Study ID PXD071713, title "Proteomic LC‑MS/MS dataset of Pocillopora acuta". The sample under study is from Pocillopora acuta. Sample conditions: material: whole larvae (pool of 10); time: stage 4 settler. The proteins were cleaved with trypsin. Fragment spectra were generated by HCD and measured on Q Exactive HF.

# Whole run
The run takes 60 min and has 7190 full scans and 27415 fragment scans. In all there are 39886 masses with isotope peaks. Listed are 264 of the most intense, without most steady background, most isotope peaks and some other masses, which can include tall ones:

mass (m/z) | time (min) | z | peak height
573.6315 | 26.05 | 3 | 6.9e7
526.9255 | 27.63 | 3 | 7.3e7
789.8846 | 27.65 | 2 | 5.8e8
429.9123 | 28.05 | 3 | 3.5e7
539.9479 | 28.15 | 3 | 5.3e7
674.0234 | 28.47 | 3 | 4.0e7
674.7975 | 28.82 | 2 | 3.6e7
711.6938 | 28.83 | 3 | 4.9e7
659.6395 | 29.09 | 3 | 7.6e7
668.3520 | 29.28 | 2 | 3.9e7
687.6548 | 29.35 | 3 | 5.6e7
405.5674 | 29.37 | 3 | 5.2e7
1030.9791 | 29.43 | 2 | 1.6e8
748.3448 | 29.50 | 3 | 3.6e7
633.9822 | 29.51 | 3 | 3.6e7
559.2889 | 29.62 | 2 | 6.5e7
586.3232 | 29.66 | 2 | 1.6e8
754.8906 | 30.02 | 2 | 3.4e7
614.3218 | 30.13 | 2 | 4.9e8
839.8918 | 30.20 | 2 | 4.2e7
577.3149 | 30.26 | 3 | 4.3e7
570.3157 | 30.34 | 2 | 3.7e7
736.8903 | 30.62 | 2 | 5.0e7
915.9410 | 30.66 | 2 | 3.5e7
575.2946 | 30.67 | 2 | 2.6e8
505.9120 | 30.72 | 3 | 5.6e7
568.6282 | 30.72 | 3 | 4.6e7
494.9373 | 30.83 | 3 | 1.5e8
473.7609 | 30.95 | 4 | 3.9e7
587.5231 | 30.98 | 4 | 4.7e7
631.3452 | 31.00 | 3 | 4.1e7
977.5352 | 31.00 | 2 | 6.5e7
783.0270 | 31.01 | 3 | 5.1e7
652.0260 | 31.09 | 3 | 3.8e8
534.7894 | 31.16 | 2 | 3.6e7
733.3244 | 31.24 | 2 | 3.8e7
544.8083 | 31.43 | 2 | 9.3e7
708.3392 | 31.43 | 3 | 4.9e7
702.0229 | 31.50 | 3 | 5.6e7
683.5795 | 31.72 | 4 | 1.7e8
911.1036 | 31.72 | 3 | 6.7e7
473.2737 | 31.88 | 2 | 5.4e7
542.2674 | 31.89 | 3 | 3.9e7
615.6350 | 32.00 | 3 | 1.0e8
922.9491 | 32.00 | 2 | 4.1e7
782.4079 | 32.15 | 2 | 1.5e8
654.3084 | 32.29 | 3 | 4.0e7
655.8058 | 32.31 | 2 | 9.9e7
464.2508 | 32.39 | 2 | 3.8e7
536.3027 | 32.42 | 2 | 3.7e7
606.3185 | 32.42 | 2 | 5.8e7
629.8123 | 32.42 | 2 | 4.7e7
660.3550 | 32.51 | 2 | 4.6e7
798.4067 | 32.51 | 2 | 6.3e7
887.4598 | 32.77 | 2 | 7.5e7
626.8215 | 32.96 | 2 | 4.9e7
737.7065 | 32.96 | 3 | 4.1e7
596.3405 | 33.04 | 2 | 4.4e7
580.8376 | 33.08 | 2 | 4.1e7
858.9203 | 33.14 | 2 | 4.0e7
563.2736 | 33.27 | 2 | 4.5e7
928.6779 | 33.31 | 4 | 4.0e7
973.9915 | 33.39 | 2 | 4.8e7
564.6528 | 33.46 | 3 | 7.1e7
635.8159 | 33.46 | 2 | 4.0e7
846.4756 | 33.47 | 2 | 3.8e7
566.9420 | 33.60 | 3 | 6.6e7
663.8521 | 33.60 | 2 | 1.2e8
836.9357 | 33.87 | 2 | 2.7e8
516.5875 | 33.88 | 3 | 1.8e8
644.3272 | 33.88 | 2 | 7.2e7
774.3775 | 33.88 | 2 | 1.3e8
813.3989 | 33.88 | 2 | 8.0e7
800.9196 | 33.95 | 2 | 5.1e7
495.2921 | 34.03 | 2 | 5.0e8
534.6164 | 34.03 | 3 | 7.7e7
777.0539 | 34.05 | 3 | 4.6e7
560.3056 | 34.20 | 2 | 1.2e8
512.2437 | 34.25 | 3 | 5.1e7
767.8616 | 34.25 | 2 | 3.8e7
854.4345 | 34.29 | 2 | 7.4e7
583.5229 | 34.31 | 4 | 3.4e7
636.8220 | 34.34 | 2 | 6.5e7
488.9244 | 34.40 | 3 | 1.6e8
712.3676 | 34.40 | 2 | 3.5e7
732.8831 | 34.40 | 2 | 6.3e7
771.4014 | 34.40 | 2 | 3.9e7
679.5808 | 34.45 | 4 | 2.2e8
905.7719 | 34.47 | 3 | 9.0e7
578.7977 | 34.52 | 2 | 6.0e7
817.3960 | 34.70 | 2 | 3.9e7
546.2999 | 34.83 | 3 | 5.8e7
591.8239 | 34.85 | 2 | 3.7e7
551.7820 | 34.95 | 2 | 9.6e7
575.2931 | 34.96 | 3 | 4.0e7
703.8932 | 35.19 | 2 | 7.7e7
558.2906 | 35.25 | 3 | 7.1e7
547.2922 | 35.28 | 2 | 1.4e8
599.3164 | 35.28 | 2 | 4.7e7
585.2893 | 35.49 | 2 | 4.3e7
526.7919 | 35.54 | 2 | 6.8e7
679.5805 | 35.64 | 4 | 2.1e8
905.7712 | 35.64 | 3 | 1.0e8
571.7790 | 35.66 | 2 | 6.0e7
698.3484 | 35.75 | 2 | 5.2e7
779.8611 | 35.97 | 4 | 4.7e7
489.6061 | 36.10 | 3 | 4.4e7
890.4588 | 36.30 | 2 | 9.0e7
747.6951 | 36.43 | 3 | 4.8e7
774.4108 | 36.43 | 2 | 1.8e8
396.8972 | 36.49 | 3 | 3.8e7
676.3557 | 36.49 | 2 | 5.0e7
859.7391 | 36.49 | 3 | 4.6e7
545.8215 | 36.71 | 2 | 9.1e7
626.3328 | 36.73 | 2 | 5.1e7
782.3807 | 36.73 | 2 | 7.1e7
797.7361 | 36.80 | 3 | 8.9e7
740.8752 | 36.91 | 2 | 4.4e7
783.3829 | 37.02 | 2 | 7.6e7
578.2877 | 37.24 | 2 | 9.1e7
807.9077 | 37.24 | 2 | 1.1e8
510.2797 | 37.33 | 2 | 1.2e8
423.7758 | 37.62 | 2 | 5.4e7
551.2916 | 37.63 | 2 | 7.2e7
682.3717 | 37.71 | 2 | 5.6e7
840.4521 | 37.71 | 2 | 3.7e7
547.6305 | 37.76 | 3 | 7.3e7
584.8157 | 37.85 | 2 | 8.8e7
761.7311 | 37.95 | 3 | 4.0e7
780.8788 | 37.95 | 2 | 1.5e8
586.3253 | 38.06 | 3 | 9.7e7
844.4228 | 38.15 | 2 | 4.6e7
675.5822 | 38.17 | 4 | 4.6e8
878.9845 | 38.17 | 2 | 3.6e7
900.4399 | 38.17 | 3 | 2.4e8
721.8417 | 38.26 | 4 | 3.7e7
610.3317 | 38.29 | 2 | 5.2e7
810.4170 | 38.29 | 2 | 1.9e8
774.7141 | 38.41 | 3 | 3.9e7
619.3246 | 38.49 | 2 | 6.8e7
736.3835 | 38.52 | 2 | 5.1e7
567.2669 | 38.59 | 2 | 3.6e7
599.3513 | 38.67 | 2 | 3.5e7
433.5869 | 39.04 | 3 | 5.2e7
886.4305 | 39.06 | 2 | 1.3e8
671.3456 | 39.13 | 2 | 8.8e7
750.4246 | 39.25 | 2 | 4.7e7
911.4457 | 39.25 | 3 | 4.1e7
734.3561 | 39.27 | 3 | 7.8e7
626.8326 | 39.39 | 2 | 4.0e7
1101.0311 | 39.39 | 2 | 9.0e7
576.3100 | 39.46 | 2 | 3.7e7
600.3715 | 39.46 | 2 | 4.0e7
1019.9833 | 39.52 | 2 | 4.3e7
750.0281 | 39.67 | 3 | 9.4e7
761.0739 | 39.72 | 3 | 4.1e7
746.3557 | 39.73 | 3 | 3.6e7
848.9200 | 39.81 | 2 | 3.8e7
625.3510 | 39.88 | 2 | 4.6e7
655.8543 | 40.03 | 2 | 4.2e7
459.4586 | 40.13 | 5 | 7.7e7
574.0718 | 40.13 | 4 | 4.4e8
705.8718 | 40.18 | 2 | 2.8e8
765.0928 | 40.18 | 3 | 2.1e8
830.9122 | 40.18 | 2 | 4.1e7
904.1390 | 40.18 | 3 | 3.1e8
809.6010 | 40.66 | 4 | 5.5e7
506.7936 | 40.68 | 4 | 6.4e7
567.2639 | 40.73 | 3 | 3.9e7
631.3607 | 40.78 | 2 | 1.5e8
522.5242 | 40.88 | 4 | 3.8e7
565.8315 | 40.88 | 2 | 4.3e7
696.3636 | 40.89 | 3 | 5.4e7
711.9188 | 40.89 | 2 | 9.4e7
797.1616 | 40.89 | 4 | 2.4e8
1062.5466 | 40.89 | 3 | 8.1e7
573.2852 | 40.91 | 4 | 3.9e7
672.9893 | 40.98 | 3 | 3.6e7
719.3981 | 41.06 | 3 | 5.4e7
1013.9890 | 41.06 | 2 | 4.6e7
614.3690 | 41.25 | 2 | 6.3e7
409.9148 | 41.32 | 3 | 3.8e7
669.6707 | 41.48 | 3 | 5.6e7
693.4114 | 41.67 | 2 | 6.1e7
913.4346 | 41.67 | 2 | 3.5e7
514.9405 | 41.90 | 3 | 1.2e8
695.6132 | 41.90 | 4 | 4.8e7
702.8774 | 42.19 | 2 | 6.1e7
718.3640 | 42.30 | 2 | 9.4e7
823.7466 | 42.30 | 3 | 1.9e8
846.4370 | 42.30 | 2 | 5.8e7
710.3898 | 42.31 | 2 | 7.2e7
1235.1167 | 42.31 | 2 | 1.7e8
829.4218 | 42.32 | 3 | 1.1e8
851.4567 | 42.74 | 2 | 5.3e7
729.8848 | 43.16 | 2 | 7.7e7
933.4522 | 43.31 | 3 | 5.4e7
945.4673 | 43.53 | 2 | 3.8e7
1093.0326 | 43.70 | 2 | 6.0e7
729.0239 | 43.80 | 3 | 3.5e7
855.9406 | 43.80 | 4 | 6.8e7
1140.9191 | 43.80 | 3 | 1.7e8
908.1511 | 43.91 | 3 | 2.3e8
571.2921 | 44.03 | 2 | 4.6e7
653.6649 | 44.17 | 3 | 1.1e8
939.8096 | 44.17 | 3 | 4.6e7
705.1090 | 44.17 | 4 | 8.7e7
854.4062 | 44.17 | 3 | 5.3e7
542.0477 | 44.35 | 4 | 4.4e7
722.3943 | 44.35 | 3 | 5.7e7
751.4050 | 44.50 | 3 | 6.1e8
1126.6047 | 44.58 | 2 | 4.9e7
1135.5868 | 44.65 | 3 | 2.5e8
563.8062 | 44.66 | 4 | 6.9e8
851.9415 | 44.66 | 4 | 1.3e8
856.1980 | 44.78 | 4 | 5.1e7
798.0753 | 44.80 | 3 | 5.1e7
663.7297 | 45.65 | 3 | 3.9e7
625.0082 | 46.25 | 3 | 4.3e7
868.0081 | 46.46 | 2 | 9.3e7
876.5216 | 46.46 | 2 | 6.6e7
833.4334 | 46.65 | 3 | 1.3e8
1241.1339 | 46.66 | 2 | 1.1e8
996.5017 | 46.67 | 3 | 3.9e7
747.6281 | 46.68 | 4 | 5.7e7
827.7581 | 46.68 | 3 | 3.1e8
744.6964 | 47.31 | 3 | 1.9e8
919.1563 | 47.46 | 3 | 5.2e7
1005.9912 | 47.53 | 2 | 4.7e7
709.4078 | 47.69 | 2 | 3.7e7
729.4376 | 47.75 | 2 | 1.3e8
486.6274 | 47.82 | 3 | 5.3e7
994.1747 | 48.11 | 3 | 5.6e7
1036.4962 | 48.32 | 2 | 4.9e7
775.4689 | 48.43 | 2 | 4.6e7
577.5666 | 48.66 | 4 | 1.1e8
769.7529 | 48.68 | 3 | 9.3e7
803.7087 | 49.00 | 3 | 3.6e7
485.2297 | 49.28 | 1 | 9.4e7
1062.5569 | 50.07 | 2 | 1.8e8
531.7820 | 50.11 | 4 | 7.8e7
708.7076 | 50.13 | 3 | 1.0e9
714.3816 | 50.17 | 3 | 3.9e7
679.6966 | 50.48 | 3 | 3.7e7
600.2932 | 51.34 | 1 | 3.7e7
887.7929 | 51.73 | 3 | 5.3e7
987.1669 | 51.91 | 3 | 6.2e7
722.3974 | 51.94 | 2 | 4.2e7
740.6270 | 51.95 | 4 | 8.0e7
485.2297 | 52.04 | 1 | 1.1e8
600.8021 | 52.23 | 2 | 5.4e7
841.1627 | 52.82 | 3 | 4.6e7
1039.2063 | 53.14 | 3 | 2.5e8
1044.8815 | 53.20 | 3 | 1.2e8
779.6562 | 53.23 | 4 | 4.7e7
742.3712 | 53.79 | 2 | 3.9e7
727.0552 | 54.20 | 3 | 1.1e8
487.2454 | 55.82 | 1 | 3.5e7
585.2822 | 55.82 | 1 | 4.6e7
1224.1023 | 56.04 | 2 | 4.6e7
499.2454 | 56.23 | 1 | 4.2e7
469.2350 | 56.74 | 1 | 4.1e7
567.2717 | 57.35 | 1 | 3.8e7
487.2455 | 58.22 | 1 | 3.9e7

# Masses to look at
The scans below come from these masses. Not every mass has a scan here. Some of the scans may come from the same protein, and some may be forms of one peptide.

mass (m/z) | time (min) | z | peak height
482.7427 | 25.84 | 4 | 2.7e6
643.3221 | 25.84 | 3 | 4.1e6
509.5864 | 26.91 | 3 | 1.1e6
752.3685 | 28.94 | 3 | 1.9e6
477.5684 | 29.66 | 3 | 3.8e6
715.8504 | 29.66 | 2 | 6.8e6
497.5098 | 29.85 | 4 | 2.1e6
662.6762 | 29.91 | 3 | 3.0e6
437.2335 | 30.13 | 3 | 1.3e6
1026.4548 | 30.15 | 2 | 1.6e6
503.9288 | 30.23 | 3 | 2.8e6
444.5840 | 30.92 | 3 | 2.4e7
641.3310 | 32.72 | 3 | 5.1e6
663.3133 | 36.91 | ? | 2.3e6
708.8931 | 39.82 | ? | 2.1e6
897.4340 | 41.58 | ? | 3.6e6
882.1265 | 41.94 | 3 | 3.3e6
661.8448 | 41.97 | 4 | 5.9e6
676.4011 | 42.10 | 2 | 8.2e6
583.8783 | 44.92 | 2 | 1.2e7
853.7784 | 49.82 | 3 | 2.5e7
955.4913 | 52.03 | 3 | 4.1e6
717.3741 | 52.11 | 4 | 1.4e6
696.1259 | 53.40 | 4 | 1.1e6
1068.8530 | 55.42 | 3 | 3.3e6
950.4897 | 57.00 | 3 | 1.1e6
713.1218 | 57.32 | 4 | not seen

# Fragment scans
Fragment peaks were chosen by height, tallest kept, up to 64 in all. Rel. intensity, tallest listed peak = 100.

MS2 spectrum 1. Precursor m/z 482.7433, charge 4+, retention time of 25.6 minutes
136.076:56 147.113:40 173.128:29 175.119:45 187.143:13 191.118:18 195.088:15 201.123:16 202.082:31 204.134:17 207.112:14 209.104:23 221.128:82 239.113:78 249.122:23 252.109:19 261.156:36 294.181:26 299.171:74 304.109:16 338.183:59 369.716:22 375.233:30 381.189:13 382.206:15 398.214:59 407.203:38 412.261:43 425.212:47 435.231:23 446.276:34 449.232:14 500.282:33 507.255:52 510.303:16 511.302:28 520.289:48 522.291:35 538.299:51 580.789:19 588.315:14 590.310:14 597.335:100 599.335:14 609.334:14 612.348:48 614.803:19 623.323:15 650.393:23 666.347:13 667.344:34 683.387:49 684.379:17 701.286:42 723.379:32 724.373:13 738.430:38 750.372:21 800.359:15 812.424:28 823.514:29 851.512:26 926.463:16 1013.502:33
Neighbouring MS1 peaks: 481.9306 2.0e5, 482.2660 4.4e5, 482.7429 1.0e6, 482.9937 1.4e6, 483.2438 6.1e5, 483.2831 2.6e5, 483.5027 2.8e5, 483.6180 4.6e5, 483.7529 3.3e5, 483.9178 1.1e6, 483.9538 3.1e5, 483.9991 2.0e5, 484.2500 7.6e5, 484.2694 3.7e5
Peptide: THVSLETFSNEATLHNK [almost certain]
From: VWFA domain-containing protein (pdam_00007340, A0A3M6V1K1, Pocillopora damicornis)
Ion assignments:
* 147.113 = y1
* 173.128 = int(SL-CO)
* 201.123 = int(SL)
* 202.082 = int(SN)
* 221.128 = int(TF-CO)
* 239.113 = b2
* 249.122 = int(TF)
* 252.109 = int(HN)
* 261.156 = y2
* 338.183 = b3
* 381.189 = y3-NH3
* 398.214 = y3
* 407.203 = b4-H2O
* 425.212 = b4
* 449.232 = b8-H2O²⁺
* 507.255 = y9²⁺
* 510.303 = a5
* 511.302 = y4
* 520.289 = b5-H2O
* 538.299 = b5
* 580.789 = y10²⁺
* 612.348 = y5
* 667.344 = b6
* 683.387 = y6
* 750.372 = b7-H2O
* 812.424 = y7
* 926.463 = y8
* 1013.502 = y9

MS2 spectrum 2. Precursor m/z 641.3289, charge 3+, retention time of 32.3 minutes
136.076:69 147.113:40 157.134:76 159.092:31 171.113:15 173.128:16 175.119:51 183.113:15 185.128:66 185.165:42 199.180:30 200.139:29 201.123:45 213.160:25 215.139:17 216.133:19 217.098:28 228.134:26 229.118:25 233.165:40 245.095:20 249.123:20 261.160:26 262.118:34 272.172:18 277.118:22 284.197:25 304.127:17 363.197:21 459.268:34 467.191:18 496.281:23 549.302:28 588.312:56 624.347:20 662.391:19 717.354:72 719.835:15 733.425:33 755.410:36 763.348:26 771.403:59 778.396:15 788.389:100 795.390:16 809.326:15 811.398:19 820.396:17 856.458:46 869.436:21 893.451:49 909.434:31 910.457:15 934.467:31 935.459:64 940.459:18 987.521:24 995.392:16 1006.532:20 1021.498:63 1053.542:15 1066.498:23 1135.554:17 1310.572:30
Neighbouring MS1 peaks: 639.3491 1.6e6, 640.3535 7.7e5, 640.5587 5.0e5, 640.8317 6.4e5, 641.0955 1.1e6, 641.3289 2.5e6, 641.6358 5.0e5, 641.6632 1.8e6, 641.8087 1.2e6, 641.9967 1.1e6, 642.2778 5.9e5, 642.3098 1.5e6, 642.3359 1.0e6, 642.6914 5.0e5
Peptide: ALVLSKDEMFAEENGLR [almost certain]
From: VWFA domain-containing protein (pdam_00007340, A0A3M6V1K1, Pocillopora damicornis)
Ion assignments:
* 157.134 = a2
* 175.119 = y1
* 185.128 = b2
* 284.197 = b3
* 459.268 = y4
* 588.312 = y5
* 717.354 = y6
* 719.835 = y12²⁺
* 763.348 = y13²⁺
* 788.389 = y7
* 869.436 = y15²⁺
* 935.459 = y8
* 987.521 = b9
* 1066.498 = y9
* 1310.572 = y11

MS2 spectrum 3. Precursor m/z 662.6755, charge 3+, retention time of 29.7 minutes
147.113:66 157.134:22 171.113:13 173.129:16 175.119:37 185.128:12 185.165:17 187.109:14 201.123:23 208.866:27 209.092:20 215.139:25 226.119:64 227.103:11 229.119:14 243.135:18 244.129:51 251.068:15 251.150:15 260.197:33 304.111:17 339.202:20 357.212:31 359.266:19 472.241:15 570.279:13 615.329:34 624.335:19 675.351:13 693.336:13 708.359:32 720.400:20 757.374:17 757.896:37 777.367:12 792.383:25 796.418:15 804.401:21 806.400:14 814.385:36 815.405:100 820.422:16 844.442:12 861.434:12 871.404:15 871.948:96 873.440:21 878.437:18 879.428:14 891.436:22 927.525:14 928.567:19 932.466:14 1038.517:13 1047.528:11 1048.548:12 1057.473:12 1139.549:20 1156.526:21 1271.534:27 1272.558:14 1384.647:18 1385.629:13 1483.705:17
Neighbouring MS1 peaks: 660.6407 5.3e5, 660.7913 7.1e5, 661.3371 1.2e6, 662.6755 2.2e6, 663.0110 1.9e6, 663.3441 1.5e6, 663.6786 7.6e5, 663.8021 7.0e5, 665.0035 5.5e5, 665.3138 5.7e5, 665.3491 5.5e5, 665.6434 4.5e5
Peptide: DKIDVADDRADNALDVLK [highly likely]
From: Uncharacterized protein (pdam_00008389, A0A3M6TB25, Pocillopora damicornis)
Ion assignments:
* 147.113 = y1
* 157.134 = int(AL-CO)
* 171.113 = int(VA)
* 185.128 = int(AL)
* 201.123 = int(ID-CO)
* 226.119 = b2-H2O
* 227.103 = b2-NH3
* 229.119 = int(ID)
* 244.129 = b2
* 260.197 = y2
* 339.202 = b3-H2O
* 357.212 = b3
* 359.266 = y3
* 472.241 = b4
* 615.329 = y11²⁺
* 624.335 = b6-H2O
* 708.359 = y13²⁺
* 757.374 = b7
* 757.896 = y14²⁺
* 806.400 = y15-H2O²⁺
* 814.385 = b15²⁺
* 815.405 = y15²⁺
* 871.948 = y16²⁺

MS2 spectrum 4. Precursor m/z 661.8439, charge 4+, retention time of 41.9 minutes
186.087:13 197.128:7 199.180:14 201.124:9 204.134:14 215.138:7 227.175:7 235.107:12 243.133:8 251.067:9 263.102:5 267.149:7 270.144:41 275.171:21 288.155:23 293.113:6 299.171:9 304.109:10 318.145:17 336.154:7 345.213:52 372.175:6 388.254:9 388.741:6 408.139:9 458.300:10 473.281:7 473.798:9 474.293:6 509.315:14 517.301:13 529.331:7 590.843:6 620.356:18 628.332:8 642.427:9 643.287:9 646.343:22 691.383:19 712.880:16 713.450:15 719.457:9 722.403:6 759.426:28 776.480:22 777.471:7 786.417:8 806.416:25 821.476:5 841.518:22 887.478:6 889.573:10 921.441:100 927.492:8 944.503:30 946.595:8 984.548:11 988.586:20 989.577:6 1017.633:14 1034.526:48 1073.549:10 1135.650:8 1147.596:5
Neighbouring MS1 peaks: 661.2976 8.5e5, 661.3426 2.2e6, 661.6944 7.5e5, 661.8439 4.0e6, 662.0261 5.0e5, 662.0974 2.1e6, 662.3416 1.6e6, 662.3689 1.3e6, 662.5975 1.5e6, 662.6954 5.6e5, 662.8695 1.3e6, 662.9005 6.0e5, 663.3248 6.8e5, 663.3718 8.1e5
Peptide: KVHIAAVGIGAYEDFEGQLEEIAGK [almost certain]
From: VWFA domain-containing protein (pdam_00007340, A0A3M6V1K1, Pocillopora damicornis)
Ion assignments:
* 204.134 = y2
* 275.171 = y3
* 299.171 = int(GQL)
* 372.175 = int(LEE)
* 388.254 = y4
* 388.741 = b8²⁺
* 408.139 = int(YED)
* 473.798 = b10²⁺
* 509.315 = b11²⁺
* 517.301 = y5
* 590.843 = b12²⁺
* 628.332 = y6-H2O
* 646.343 = y6
* 712.880 = b14²⁺
* 719.457 = b7
* 759.426 = y7
* 776.480 = b8
* 786.417 = b15²⁺
* 806.416 = y23³⁺
* 887.478 = y8
* 889.573 = b9
* 927.492 = y9-NH3
* 944.503 = y9
* 946.595 = b10
* 1017.633 = b11
* 1073.549 = y10

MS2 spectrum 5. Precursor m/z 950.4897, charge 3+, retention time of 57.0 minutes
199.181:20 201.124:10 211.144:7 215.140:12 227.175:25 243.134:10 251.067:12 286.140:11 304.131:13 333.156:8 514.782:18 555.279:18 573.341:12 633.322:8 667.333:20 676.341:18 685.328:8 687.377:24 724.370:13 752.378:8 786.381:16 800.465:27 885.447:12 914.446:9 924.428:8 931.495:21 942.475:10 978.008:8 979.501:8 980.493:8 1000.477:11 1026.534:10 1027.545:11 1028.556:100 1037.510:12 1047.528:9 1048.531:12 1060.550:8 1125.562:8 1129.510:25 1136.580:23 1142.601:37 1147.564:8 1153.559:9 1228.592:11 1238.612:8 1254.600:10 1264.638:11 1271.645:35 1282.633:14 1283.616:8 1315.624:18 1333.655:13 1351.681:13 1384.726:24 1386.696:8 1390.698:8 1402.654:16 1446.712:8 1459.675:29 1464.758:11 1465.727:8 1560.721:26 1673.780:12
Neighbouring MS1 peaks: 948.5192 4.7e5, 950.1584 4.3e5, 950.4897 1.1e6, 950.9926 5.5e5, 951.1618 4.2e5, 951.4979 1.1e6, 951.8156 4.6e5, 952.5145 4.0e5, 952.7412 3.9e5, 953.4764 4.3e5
Peptide: LGDPAEFGHLVQSIIENPMLNGEVIR as its M+1 isotope [almost certain]
From: 3-hydroxyacyl-CoA dehydrogenase type-2 (PMEA_00012154, A0AAU9WTR0, Pocillopora meandrina)
Ion assignments:
* 199.181 = int(II-CO)
* 201.124 = int(SI)
* 215.140 = int(IE-CO)
* 227.175 = int(II)
* 243.134 = int(IE)
* 286.140 = b3
* 514.782 = y9²⁺
* 573.341 = y5
* 667.333 = b13-H2O²⁺
* 676.341 = b13²⁺
* 687.377 = y6
* 724.370 = b14-NH3²⁺
* 800.465 = y7
* 924.428 = b9
* 931.495 = y8
* 1028.556 = y9
* 1037.510 = b10
* 1125.562 = y10-NH3
* 1136.580 = b11
* 1142.601 = y10
* 1254.600 = y11-NH3
* 1264.638 = b12
* 1271.645 = y11
* 1333.655 = b13-H2O
* 1351.681 = b13
* 1384.726 = y12
* 1446.712 = b14-H2O
* 1464.758 = b14

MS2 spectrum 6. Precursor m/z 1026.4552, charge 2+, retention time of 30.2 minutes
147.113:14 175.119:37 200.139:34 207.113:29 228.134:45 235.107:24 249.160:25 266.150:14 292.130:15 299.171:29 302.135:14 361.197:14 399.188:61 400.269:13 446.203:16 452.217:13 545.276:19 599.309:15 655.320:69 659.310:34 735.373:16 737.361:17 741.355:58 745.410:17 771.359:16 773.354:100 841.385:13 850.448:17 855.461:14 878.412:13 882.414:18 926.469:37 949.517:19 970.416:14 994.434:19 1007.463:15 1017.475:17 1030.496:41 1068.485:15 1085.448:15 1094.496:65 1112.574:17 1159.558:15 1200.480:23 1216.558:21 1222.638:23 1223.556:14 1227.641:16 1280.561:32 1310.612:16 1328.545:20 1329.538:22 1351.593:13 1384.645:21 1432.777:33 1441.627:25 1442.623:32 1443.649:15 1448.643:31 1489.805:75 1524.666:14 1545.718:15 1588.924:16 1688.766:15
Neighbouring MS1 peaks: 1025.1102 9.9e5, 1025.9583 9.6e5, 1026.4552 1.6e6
Peptide: YIDGGPPAGEPDM(ox)SSSIWR as its M+1 isotope [almost certain]
From: PX domain-containing protein (PMEA_00012650, A0AAU9WUE2, Pocillopora meandrina)
Ion assignments:
* 175.119 = y1
* 249.160 = a2
* 266.150 = int(PPA)
* 361.197 = y2
* 452.217 = int(PPAGE)
* 735.373 = y6
* 741.355 = y14-CH4SO²⁺
* 771.359 = b8
* 773.354 = y14²⁺
* 882.414 = y7
* 1030.496 = y9-CH4SO
* 1094.496 = y9
* 1216.558 = y11-CH4SO
* 1223.556 = y10
* 1280.561 = y11
* 1351.593 = y12
* 1384.645 = y13-CH4SO
* 1448.643 = y13
* 1545.718 = y14

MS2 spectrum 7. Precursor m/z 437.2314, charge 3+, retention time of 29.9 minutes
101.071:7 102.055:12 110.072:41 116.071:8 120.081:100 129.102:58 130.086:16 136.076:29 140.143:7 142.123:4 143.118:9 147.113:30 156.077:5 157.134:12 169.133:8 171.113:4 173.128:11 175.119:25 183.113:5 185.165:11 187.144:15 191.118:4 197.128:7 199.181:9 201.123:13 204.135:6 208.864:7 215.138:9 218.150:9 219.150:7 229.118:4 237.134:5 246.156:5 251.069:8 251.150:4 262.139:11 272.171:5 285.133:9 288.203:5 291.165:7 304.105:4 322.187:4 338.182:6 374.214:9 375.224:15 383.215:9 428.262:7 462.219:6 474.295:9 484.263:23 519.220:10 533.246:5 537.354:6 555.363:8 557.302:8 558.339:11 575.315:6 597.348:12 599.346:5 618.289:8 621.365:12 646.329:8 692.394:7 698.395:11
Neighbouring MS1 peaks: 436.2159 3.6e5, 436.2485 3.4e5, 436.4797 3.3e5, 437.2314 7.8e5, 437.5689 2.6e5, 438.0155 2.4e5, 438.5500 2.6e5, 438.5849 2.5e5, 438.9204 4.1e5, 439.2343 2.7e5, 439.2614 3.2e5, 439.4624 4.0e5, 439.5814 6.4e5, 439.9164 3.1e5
Peptide: SKGMDVAFVIDK [almost certain]
From: a variant or close relative of VWFA domain-containing protein (pdam_00007340, A0A3M6V1K1, Pocillopora damicornis)
Ion assignments:
* 120.081 = F immonium
* 129.102 = y1-H2O
* 130.086 = y1-NH3
* 147.113 = y1
* 262.139 = y2
* 375.224 = y3
* 474.295 = y4
* 519.220 = b5
* 618.289 = b6
* 621.365 = y5
* 692.394 = y6

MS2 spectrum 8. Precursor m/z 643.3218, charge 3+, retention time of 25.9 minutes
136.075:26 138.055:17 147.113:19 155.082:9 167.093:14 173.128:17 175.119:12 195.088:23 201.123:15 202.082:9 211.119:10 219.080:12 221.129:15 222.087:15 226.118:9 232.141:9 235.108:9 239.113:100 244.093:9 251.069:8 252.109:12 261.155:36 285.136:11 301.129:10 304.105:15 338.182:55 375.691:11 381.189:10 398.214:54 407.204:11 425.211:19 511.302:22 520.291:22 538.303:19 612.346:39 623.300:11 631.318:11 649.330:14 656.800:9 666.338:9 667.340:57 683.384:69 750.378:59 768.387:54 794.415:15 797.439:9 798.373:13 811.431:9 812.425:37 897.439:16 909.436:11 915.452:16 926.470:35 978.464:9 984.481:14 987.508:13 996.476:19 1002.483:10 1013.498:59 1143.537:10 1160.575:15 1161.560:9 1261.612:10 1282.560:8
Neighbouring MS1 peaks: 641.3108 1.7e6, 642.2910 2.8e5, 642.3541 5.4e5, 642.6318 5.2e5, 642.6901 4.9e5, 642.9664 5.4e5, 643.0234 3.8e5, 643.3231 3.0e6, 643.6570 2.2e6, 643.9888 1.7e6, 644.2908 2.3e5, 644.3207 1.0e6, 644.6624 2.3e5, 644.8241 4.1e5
Same neutral mass as scan 1, in a different charge state and at about the same time. Shared peaks include scan 1's y2, y3, y4, y5, y6, y7, y8 and y9.
Peptide: THVSLETFSNEATLHNK [almost certain]
From: VWFA domain-containing protein (pdam_00007340, A0A3M6V1K1, Pocillopora damicornis)
Ion assignments:
* 147.113 = y1
* 173.128 = int(SL-CO)
* 201.123 = int(SL)
* 202.082 = int(SN)
* 211.119 = a2
* 235.108 = int(FS)
* 239.113 = b2
* 244.093 = int(NE)
* 252.109 = int(HN)
* 261.155 = y2
* 338.182 = b3
* 375.691 = b7-H2O²⁺
* 381.189 = y3-NH3
* 398.214 = y3
* 407.204 = b4-H2O
* 425.211 = b4
* 511.302 = y4
* 520.291 = b5-H2O
* 538.303 = b5
* 612.346 = y5
* 631.318 = y11²⁺
* 649.330 = b6-H2O
* 667.340 = b6
* 683.384 = y6
* 750.378 = b7-H2O
* 768.387 = b7
* 794.415 = y7-H2O
* 812.425 = y7
* 897.439 = b8-H2O
* 909.436 = y8-NH3
* 915.452 = b8
* 926.470 = y8
* 984.481 = b9-H2O
* 996.476 = y9-NH3
* 1002.483 = b9
* 1013.498 = y9
* 1143.537 = y10-NH3
* 1160.575 = y10
* 1261.612 = y11

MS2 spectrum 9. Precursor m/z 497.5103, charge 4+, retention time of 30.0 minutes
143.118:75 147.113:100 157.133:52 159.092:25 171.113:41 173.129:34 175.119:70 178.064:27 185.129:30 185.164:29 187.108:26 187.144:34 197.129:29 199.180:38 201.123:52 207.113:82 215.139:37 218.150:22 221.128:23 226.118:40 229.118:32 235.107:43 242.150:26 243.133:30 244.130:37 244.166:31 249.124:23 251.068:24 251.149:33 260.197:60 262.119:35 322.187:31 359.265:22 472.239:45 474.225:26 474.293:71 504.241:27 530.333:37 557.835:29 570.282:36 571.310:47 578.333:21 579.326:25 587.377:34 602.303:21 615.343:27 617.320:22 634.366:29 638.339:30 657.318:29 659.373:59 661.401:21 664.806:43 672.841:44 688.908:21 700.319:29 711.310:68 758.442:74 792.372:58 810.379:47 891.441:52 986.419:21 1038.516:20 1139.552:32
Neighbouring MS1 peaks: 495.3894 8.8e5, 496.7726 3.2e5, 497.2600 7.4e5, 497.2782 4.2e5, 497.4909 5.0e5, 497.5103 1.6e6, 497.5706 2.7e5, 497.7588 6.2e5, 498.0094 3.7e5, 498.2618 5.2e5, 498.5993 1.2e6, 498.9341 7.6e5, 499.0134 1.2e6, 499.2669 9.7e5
Peptide: DKIDVADDRADNALDVLK as its M+1 isotope [almost certain]
From: Uncharacterized protein (pdam_00008389, A0A3M6TB25, Pocillopora damicornis)
Ion assignments:
* 147.113 = y1
* 226.118 = b2-H2O
* 244.130 = b2
* 260.197 = y2
* 359.265 = y3
* 472.239 = b4
* 474.293 = y4
* 571.310 = b5
* 587.377 = y5
* 664.806 = b12²⁺
* 672.841 = y12²⁺
* 700.319 = b13²⁺

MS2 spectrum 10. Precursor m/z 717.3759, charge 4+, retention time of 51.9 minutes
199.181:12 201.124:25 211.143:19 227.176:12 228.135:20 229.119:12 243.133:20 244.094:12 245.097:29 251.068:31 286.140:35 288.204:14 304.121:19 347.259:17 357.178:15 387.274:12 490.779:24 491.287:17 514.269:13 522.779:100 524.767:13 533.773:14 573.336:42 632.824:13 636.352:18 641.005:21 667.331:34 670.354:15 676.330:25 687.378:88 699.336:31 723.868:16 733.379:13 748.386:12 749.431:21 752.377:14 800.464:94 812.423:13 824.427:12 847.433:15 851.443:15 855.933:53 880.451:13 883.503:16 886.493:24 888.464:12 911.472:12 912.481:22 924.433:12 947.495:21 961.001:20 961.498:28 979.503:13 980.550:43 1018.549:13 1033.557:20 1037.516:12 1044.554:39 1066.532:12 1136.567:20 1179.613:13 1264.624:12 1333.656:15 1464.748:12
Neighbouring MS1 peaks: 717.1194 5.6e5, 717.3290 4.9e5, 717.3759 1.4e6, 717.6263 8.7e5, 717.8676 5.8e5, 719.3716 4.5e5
Peptide: LGDPAEFGHLVQSIIENPM(ox)LNGEVIR as its M+2 isotope [highly likely]
From: 3-hydroxyacyl-CoA dehydrogenase type-2 (PMEA_00012154, A0AAU9WTR0, Pocillopora meandrina)
Ion assignments:
* 199.181 = int(II-CO)
* 201.124 = int(SI)
* 227.176 = int(II)
* 228.135 = int(VQ)
* 229.119 = int(EV)
* 243.133 = int(IE)
* 244.094 = int(EN)
* 245.097 = int(PM(ox))
* 286.140 = b3
* 288.204 = y2
* 357.178 = int(IEN)
* 387.274 = y3
* 490.779 = y9-CH4SO²⁺
* 514.269 = y9-NH3²⁺
* 522.779 = y9²⁺
* 573.336 = y5
* 632.824 = b12²⁺
* 667.331 = b13-H2O²⁺
* 670.354 = y6-NH3
* 676.330 = b13²⁺
* 687.378 = y6
* 723.868 = b14-H2O²⁺
* 748.386 = y13-H2O²⁺
* 800.464 = y7
* 855.933 = y15-H2O²⁺
* 883.503 = y8-CH4SO
* 924.433 = b9
* 947.495 = y8
* 980.550 = y9-CH4SO
* 1037.516 = b10
* 1044.554 = y9
* 1136.567 = b11
* 1264.624 = b12
* 1333.656 = b13-H2O
* 1464.748 = b14

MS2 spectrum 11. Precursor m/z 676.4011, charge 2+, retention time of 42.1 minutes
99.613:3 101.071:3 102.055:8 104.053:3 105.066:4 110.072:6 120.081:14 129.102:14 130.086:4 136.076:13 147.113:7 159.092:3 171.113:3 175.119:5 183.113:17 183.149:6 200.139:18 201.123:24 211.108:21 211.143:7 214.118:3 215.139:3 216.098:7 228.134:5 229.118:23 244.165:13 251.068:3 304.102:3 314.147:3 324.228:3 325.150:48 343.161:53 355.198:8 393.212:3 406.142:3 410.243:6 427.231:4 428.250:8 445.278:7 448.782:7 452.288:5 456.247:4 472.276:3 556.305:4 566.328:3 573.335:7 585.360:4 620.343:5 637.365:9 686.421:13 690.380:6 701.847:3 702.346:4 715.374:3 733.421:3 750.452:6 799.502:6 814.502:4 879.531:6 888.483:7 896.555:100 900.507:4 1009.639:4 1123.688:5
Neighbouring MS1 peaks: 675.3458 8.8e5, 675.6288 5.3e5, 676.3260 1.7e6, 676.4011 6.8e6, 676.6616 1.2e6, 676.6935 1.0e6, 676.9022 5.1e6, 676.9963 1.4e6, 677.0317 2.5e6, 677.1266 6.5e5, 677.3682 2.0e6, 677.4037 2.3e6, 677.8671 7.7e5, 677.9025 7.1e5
Peptide: EVNIPILQNALK [almost certain]
From: VWFA domain-containing protein (pdam_00007340, A0A3M6V1K1, Pocillopora damicornis)
Ion assignments:
* 101.071 = Q immonium
* 102.055 = a1
* 129.102 = y1-H2O
* 130.086 = y1-NH3
* 147.113 = y1
* 183.149 = int(IP-CO)
* 200.139 = int(NI-CO)
* 201.123 = a2
* 211.108 = b2-H2O
* 211.143 = int(IP)
* 214.118 = int(VN)
* 228.134 = int(NI)
* 229.118 = b2
* 314.147 = int(QNA)
* 324.228 = int(IPI)
* 325.150 = b3-H2O
* 343.161 = b3
* 427.231 = int(LQNA)
* 428.250 = y4-NH3
* 445.278 = y4
* 448.782 = y8²⁺
* 452.288 = int(PILQ)
* 456.247 = b4
* 556.305 = y5-NH3
* 566.328 = int(PILQN)
* 573.335 = y5
* 637.365 = int(PILQNA)
* 686.421 = y6
* 799.502 = y7
* 879.531 = y8-NH3
* 896.555 = y8
* 1009.639 = y9
* 1123.688 = y10

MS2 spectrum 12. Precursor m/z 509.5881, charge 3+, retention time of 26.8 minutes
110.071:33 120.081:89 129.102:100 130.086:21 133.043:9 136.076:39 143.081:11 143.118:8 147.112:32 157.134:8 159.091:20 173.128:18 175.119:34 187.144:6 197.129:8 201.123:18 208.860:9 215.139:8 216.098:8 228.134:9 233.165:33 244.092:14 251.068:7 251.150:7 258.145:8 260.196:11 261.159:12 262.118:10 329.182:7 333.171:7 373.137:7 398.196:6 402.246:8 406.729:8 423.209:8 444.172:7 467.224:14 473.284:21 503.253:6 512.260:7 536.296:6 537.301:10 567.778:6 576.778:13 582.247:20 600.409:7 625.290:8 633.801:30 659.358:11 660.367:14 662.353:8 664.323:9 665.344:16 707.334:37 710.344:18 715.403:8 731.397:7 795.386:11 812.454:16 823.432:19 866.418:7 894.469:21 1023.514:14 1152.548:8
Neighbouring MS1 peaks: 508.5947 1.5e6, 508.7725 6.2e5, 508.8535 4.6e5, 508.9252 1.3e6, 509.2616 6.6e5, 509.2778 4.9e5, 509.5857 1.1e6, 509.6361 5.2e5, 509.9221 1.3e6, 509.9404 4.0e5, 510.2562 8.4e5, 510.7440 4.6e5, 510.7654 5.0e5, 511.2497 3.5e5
Peptide: IFNEEALKDYER [almost certain]
From: PX domain-containing protein (PMEA_00012650, A0AAU9WUE2, Pocillopora meandrina)
Ion assignments:
* 120.081 = F immonium
* 136.076 = Y immonium
* 175.119 = y1
* 216.098 = int(NE-CO)
* 233.165 = a2
* 244.092 = int(NE)
* 261.159 = b2
* 262.118 = int(FN)
* 373.137 = int(NEE)
* 444.172 = int(NEEA)
* 467.224 = y3
* 503.253 = y8-H2O²⁺
* 512.260 = y8²⁺
* 567.778 = y9-H2O²⁺
* 576.778 = y9²⁺
* 582.247 = y4
* 625.290 = y10-NH3²⁺
* 633.801 = y10²⁺
* 707.334 = y11²⁺
* 710.344 = y5
* 823.432 = y6
* 894.469 = y7
* 1023.514 = y8
* 1152.548 = y9

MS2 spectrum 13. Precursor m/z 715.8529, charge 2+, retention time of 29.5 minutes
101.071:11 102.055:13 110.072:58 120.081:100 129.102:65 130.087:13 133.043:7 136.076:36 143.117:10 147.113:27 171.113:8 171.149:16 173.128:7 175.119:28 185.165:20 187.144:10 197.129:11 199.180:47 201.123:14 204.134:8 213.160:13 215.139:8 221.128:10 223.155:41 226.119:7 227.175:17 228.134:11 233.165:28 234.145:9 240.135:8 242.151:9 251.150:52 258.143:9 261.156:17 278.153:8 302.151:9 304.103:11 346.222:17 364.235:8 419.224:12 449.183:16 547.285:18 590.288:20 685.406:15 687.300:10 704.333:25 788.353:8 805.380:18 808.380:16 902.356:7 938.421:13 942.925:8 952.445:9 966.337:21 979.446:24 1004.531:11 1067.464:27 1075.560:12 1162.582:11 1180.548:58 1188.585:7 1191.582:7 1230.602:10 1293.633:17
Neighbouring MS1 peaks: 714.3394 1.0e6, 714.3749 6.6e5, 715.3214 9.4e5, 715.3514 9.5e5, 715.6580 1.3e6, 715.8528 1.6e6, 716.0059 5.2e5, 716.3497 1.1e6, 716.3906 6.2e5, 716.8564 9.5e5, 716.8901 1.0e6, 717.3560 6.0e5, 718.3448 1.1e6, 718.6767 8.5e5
Peptide: HLIEEFDIGSDR [highly likely]
From: VWFA domain-containing protein (pdam_00007340, A0A3M6V1K1, Pocillopora damicornis)
Ion assignments:
* 102.055 = E immonium
* 110.072 = H immonium
* 120.081 = F immonium
* 175.119 = y1
* 223.155 = a2
* 240.135 = int(IGS-H2O)
* 251.150 = b2
* 258.143 = int(IGS)
* 346.222 = b3-H2O
* 364.235 = b3
* 547.285 = y5
* 938.421 = y8
* 1067.464 = y9
* 1180.548 = y10
* 1293.633 = y11
Another precursor seems to contribute: IIPGFM(ox)C(cam)QGGDFTNGNGTGGK (3+), giving y1 147.113, y2 204.134, b2 227.175, y3 261.156, y5 419.224, y7 590.288, y8 704.333, y9 805.380, y10 952.445

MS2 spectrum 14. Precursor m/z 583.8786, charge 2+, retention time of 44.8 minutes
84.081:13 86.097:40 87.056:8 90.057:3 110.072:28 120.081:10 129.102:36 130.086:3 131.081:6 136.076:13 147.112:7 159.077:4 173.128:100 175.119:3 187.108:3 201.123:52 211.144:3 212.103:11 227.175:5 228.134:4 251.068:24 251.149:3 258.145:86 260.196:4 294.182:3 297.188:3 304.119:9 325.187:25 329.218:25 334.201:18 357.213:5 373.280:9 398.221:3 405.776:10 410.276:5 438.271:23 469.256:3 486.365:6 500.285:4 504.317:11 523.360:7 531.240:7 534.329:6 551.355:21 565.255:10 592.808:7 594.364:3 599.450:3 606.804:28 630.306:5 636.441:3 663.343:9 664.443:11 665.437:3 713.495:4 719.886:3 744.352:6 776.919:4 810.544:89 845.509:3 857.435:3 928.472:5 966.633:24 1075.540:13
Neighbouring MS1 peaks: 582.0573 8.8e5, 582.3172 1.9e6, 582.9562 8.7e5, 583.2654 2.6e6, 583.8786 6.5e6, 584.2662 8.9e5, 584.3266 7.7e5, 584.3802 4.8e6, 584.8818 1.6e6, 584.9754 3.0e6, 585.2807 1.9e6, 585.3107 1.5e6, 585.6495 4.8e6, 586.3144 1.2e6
Peptide: SLGVPNLLLLK [almost certain]
From: VWFA domain-containing protein (pdam_00007340, A0A3M6V1K1, Pocillopora damicornis)
Ion assignments:
* 84.081 = K-NH3 immonium
* 86.097 = L/I immonium
* 87.056 = N immonium
* 129.102 = y1-H2O
* 130.086 = y1-NH3
* 147.112 = y1
* 173.128 = a2
* 201.123 = b2
* 212.103 = int(PN)
* 227.175 = int(LL)
* 228.134 = int(NL)
* 258.145 = b3
* 260.196 = y2
* 325.187 = int(PNL)
* 329.218 = a4
* 357.213 = b4
* 373.280 = y3
* 405.776 = y7²⁺
* 438.271 = int(PNLL)
* 486.365 = y4
* 551.355 = int(PNLLL)
* 599.450 = y5
* 664.443 = int(PNLLLL)
* 713.495 = y6
* 810.544 = y7
* 966.633 = y9

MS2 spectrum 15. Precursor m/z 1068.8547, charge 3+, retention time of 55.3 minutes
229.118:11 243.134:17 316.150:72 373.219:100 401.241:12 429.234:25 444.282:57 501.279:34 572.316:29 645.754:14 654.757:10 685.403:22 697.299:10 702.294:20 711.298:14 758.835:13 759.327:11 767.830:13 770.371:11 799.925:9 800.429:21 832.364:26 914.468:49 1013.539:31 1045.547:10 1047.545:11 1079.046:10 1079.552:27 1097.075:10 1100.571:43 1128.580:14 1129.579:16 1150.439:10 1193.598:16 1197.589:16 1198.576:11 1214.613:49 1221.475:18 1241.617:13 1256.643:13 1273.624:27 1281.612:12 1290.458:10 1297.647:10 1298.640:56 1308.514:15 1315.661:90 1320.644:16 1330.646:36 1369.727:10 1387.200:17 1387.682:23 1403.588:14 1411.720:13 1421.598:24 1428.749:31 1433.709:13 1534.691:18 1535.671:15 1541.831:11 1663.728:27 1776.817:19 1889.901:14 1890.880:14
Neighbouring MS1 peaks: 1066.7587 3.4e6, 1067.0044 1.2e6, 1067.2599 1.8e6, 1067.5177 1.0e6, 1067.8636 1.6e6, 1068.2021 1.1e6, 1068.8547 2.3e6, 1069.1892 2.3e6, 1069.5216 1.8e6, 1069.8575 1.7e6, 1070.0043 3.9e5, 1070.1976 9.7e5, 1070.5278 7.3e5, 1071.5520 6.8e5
Peptide: no reliable match

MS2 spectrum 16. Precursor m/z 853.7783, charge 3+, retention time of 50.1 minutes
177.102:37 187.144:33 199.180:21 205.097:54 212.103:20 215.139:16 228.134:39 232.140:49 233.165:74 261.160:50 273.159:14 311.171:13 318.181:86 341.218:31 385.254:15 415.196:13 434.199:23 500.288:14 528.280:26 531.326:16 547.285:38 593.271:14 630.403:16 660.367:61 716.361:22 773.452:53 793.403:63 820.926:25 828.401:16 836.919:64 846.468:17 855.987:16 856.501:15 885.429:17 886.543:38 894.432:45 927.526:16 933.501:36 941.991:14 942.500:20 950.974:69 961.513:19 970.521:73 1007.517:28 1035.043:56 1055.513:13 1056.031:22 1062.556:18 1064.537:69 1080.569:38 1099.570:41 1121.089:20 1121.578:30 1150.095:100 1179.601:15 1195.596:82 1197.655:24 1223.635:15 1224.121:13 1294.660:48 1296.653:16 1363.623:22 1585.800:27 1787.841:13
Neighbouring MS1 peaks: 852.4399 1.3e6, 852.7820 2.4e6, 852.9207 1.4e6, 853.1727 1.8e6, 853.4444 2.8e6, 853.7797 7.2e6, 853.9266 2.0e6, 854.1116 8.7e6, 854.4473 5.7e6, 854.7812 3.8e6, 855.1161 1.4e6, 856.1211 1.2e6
Peptide: LFTEEGGDRPNFPNVLILLSDGR [almost certain]
From: VWFA domain-containing protein (pdam_00007340, A0A3M6V1K1, Pocillopora damicornis)
Ion assignments:
* 232.140 = y2
* 233.165 = a2
* 261.160 = b2
* 311.171 = int(PNV)
* 434.199 = y4
* 547.285 = y5
* 660.367 = y6
* 773.452 = y7
* 828.401 = b15-H2O²⁺
* 855.987 = y15²⁺
* 885.429 = b16-NH3²⁺
* 886.543 = y8
* 933.501 = y17-NH3²⁺
* 961.513 = y18-H2O²⁺
* 970.521 = y18²⁺
* 1035.043 = y19²⁺
* 1099.570 = y20²⁺
* 1150.095 = y21²⁺
* 1363.623 = b12
Another precursor seems to contribute: GFLINLIDSPGHVDFSSEVTAALR (3+), giving b2 205.097, b3 318.181, y5 531.326, y8 846.468, y10 1080.569, y11 1195.596, y12 1294.660, y15 1585.800

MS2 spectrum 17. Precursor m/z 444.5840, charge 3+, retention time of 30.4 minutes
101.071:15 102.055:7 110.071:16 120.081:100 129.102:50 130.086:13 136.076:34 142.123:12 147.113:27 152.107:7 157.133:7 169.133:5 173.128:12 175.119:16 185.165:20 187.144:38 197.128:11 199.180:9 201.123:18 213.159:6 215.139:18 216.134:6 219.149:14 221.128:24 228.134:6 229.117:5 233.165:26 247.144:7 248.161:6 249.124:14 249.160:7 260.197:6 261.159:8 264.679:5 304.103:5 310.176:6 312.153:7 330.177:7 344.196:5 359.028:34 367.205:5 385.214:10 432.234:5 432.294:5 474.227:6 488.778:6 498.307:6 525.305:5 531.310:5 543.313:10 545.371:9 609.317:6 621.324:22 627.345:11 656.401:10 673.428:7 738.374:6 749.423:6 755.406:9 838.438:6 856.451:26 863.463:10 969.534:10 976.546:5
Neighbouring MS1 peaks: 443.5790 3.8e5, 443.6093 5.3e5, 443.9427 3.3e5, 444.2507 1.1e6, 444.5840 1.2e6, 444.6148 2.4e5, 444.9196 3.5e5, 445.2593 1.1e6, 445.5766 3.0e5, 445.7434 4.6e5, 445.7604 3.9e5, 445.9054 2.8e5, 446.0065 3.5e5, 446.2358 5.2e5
Peptide: LTFLTQELHTK as its M+1 isotope [almost certain]
From: Uncharacterized protein (pdam_00008389, A0A3M6TB25, Pocillopora damicornis)
Ion assignments:
* 101.071 = Q immonium
* 102.055 = E immonium
* 110.071 = H immonium
* 120.081 = F immonium
* 129.102 = y1-H2O
* 130.086 = y1-NH3
* 147.113 = y1
* 187.144 = a2
* 197.128 = b2-H2O
* 215.139 = b2
* 248.161 = y2
* 344.196 = b3-H2O
* 367.205 = y3-H2O
* 385.214 = y3
* 498.307 = y4
* 627.345 = y5
* 738.374 = y6-NH3
* 755.406 = y6
* 838.438 = y7-H2O
* 856.451 = y7
* 969.534 = y8

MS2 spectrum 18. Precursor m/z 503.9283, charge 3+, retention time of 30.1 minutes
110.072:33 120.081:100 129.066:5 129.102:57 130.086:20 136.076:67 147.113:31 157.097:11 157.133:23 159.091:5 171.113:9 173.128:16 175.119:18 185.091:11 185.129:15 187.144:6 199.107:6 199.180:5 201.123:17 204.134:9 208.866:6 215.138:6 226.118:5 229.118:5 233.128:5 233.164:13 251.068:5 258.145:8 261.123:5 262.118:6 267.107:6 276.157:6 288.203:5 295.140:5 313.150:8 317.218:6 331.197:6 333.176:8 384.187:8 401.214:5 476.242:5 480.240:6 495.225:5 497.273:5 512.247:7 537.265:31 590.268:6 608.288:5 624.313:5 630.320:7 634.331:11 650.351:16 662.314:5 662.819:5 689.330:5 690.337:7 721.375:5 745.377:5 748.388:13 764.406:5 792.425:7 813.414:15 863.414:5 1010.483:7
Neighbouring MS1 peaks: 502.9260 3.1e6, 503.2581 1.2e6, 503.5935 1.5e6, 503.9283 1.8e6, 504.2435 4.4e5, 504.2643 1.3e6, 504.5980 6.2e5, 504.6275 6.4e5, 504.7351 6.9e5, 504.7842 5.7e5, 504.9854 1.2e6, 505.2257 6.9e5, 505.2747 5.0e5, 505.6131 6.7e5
Peptide: IAADKFDPDFIEK as its M+1 isotope [almost certain]
From: PX domain-containing protein (PMEA_00012650, A0AAU9WUE2, Pocillopora meandrina)
Ion assignments:
* 120.081 = F immonium
* 129.102 = y1-H2O
* 130.086 = y1-NH3
* 147.113 = y1
* 157.133 = a2
* 185.129 = b2
* 258.145 = y2-H2O
* 276.157 = y2
* 662.819 = y11²⁺
* 748.388 = y6
* 863.414 = y7
* 1010.483 = y8

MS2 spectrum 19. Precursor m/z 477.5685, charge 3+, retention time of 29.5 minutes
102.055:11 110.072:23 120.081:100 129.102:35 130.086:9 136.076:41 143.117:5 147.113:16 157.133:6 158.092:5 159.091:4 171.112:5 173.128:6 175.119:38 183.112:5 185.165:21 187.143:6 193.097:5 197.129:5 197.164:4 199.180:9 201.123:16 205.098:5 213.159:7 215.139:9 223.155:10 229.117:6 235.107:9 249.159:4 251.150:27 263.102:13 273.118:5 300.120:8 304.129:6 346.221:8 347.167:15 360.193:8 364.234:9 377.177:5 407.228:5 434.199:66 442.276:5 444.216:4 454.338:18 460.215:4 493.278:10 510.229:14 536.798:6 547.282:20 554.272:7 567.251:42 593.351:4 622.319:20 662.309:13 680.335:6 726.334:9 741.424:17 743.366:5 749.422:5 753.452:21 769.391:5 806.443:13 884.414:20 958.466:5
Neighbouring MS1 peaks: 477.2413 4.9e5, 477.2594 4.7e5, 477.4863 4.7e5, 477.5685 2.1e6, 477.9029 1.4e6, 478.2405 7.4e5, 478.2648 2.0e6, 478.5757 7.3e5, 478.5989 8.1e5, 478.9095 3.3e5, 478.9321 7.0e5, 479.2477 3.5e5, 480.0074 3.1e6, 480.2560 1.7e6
The same neutral mass as scan 13, at another charge and at about the same time. Shared peaks include scan 13's b2, b3, y1 and y5.
Peptide: HLIEEFDIGSDR [almost certain]
From: VWFA domain-containing protein (pdam_00007340, A0A3M6V1K1, Pocillopora damicornis)
Ion assignments:
* 102.055 = E immonium
* 110.072 = H immonium
* 120.081 = F immonium
* 143.117 = int(IG-CO)
* 158.092 = y1-NH3
* 171.112 = int(IG)
* 175.119 = y1
* 201.123 = int(DI-CO)
* 223.155 = a2
* 229.117 = int(DI)
* 235.107 = int(FD-CO)
* 251.150 = b2
* 263.102 = int(FD)
* 273.118 = y2-NH3
* 346.221 = b3-H2O
* 364.234 = b3
* 377.177 = y3
* 434.199 = y4
* 493.278 = b4
* 547.282 = y5
* 622.319 = b5
* 662.309 = y6
* 769.391 = b6
* 884.414 = b7

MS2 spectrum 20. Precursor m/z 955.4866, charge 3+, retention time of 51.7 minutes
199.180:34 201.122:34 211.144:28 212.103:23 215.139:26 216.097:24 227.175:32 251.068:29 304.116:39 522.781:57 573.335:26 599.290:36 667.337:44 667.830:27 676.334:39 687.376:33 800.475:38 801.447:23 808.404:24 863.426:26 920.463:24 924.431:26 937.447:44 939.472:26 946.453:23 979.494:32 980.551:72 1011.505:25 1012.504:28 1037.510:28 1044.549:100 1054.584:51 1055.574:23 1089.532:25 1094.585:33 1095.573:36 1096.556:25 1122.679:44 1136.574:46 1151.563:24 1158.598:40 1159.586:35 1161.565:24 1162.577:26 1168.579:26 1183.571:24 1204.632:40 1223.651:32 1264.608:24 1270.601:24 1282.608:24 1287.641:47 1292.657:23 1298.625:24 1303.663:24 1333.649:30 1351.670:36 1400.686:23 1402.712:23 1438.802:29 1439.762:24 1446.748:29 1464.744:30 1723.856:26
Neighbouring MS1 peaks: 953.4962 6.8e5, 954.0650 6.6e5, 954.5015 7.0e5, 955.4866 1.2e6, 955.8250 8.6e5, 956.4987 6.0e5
Peptide: LGDPAEFGHLVQSIIENPM(ox)LNGEVIR [highly likely]
From: 3-hydroxyacyl-CoA dehydrogenase type-2 (PMEA_00012154, A0AAU9WTR0, Pocillopora meandrina)
Ion assignments:
* 522.781 = y9²⁺
* 573.335 = y5
* 667.337 = b13-H2O²⁺
* 667.830 = b13-NH3²⁺
* 676.334 = b13²⁺
* 687.376 = y6
* 800.475 = y7
* 924.431 = b9
* 980.551 = y9-CH4SO
* 1037.510 = b10
* 1044.549 = y9
* 1089.532 = b20²⁺
* 1136.574 = b11
* 1158.598 = y10
* 1264.608 = b12
* 1270.601 = y11-NH3
* 1287.641 = y11
* 1333.649 = b13-H2O
* 1351.670 = b13
* 1446.748 = b14-H2O
* 1464.744 = b14

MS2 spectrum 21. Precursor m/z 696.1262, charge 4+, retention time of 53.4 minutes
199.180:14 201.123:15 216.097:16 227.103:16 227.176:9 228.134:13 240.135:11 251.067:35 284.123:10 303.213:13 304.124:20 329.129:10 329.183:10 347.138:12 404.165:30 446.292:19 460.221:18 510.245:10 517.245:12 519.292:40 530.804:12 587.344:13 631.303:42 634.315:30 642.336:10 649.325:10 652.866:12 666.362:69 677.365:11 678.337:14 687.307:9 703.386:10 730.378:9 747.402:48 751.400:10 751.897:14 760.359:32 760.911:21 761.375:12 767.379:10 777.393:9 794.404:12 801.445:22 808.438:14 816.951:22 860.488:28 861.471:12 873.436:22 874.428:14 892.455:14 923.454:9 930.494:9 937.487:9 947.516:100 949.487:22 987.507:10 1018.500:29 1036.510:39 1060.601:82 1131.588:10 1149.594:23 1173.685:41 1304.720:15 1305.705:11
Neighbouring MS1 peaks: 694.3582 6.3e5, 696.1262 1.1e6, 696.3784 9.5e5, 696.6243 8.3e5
Peptide: KVQYFPEGSLLNTMIISIIDSEKR [almost certain]
From: PX domain-containing protein (PMEA_00012650, A0AAU9WUE2, Pocillopora meandrina)
Ion assignments:
* 199.180 = int(LL-CO)
* 201.123 = int(SL)
* 216.097 = int(NT)
* 227.103 = int(PE)
* 227.176 = int(LL)
* 228.134 = int(VQ)
* 284.123 = int(PEG)
* 303.213 = y2
* 329.129 = int(NTM-H2O)
* 329.183 = int(LNT)
* 347.138 = int(NTM)
* 460.221 = int(LNTM)
* 510.245 = b9-NH3²⁺
* 519.292 = b4
* 530.804 = y9²⁺
* 587.344 = y10²⁺
* 634.315 = y5
* 652.866 = y11²⁺
* 666.362 = b5
* 703.386 = y12²⁺
* 730.378 = y6-NH3
* 747.402 = y6
* 751.400 = y13-H2O²⁺
* 751.897 = y13-NH3²⁺
* 808.438 = y14-NH3²⁺
* 816.951 = y14²⁺
* 860.488 = y7
* 892.455 = b7
* 930.494 = y8-NH3
* 947.516 = y8
* 1018.500 = b9-H2O
* 1036.510 = b9
* 1060.601 = y9
* 1131.588 = b10-H2O
* 1149.594 = b10
* 1173.685 = y10
* 1304.720 = y11

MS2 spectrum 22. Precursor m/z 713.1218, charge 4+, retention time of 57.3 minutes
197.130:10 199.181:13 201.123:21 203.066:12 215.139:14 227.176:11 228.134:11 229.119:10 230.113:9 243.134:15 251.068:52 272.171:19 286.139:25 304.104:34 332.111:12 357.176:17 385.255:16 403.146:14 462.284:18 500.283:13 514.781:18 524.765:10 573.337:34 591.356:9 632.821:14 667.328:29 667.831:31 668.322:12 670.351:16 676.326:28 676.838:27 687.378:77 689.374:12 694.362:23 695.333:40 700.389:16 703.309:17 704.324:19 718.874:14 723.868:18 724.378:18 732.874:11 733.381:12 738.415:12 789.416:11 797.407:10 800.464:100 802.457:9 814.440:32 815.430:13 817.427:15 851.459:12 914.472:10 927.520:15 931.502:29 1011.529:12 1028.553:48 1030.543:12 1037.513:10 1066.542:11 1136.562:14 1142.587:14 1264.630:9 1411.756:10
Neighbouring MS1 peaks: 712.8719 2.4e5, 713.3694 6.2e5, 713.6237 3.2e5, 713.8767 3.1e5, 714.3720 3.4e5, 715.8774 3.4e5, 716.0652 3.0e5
Peptide: LGDPAEFGHLVQSIIENPMLNGEVIR as its M+1 isotope [almost certain]
From: 3-hydroxyacyl-CoA dehydrogenase type-2 (PMEA_00012154, A0AAU9WTR0, Pocillopora meandrina)
Ion assignments:
* 199.181 = int(II-CO)
* 201.123 = int(SI)
* 215.139 = int(IE-CO)
* 227.176 = int(II)
* 228.134 = int(VQ)
* 229.119 = int(EV)
* 243.134 = int(IE)
* 286.139 = b3
* 357.176 = int(IEN)
* 514.781 = y9²⁺
* 573.337 = y5
* 632.821 = b12²⁺
* 667.328 = b13-H2O²⁺
* 667.831 = b13-NH3²⁺
* 670.351 = y6-NH3
* 676.326 = b13²⁺
* 687.378 = y6
* 723.868 = b14-H2O²⁺
* 724.378 = b14-NH3²⁺
* 732.874 = b14²⁺
* 733.381 = b14²⁺ 13C
* 789.416 = b15²⁺
* 800.464 = y7
* 914.472 = y8-NH3
* 931.502 = y8
* 1011.529 = y9-NH3
* 1028.553 = y9
* 1037.513 = b10
* 1136.562 = b11
* 1142.587 = y10
* 1264.630 = b12

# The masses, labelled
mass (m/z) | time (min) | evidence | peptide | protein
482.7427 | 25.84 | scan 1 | THVSLETFSNEATLHNK | VWFA domain-containing protein (A0A3M6V1K1)
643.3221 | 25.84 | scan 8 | THVSLETFSNEATLHNK | VWFA domain-containing protein (A0A3M6V1K1)
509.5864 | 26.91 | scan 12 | IFNEEALKDYER | PX domain-containing protein (A0AAU9WUE2)
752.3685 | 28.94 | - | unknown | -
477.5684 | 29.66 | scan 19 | HLIEEFDIGSDR | VWFA domain-containing protein (A0A3M6V1K1)
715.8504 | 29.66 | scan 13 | HLIEEFDIGSDR | VWFA domain-containing protein (A0A3M6V1K1)
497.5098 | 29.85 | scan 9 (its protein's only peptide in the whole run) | DKIDVADDRADNALDVLK as its M+1 isotope | Uncharacterized protein (A0A3M6TB25) (rests on one peptide)
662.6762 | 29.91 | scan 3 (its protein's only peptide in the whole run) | DKIDVADDRADNALDVLK | Uncharacterized protein (A0A3M6TB25) (rests on one peptide)
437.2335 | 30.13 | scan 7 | SKGMDVAFVIDK | a variant or close relative of VWFA domain-containing protein (A0A3M6V1K1)
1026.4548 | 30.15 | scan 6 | YIDGGPPAGEPDM(ox)SSSIWR as its M+1 isotope | PX domain-containing protein (A0AAU9WUE2)
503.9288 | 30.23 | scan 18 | IAADKFDPDFIEK as its M+1 isotope | PX domain-containing protein (A0AAU9WUE2)
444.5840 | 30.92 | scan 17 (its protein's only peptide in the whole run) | LTFLTQELHTK as its M+1 isotope | Uncharacterized protein (A0A3M6TB25) (rests on one peptide)
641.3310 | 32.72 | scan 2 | ALVLSKDEMFAEENGLR | VWFA domain-containing protein (A0A3M6V1K1)
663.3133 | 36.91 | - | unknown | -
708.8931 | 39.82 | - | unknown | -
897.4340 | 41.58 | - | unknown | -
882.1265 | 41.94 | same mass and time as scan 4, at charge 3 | KVHIAAVGIGAYEDFEGQLEEIAGK | VWFA domain-containing protein (A0A3M6V1K1)
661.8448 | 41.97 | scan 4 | KVHIAAVGIGAYEDFEGQLEEIAGK | VWFA domain-containing protein (A0A3M6V1K1)
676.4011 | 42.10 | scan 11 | EVNIPILQNALK | VWFA domain-containing protein (A0A3M6V1K1)
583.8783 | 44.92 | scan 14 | SLGVPNLLLLK | VWFA domain-containing protein (A0A3M6V1K1)
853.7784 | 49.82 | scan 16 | LFTEEGGDRPNFPNVLILLSDGR | VWFA domain-containing protein (A0A3M6V1K1)
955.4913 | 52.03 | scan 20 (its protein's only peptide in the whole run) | LGDPAEFGHLVQSIIENPM(ox)LNGEVIR | 3-hydroxyacyl-CoA dehydrogenase type-2 (A0AAU9WTR0) (rests on one peptide)
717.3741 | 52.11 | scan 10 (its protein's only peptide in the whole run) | LGDPAEFGHLVQSIIENPM(ox)LNGEVIR as its M+2 isotope | 3-hydroxyacyl-CoA dehydrogenase type-2 (A0AAU9WTR0) (rests on one peptide)
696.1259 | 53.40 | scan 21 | KVQYFPEGSLLNTMIISIIDSEKR | PX domain-containing protein (A0AAU9WUE2)
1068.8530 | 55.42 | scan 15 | unknown | -
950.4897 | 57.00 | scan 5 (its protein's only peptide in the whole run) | LGDPAEFGHLVQSIIENPMLNGEVIR as its M+1 isotope | 3-hydroxyacyl-CoA dehydrogenase type-2 (A0AAU9WTR0) (rests on one peptide)
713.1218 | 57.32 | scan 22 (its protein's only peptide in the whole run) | LGDPAEFGHLVQSIIENPMLNGEVIR as its M+1 isotope | 3-hydroxyacyl-CoA dehydrogenase type-2 (A0AAU9WTR0) (rests on one peptide)

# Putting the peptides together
- Scans 1, 2, 4, 7, 8, 11, 13, 14, 16 and 19: 8 peptides of VWFA domain-containing protein (pdam_00007340, A0A3M6V1K1, Pocillopora damicornis) or of its close relatives.
- Scans 3, 9 and 17: 2 peptides of Uncharacterized protein (pdam_00008389, A0A3M6TB25, Pocillopora damicornis). These scans cover residues 19-36 and 189-199 of its 248 residues.
- Scans 6, 12, 18 and 21: 4 peptides of PX domain-containing protein (PMEA_00012650, A0AAU9WUE2, Pocillopora meandrina). These scans cover residues 10-33, 51-69, 105-117 and 365-376 of its 417 residues.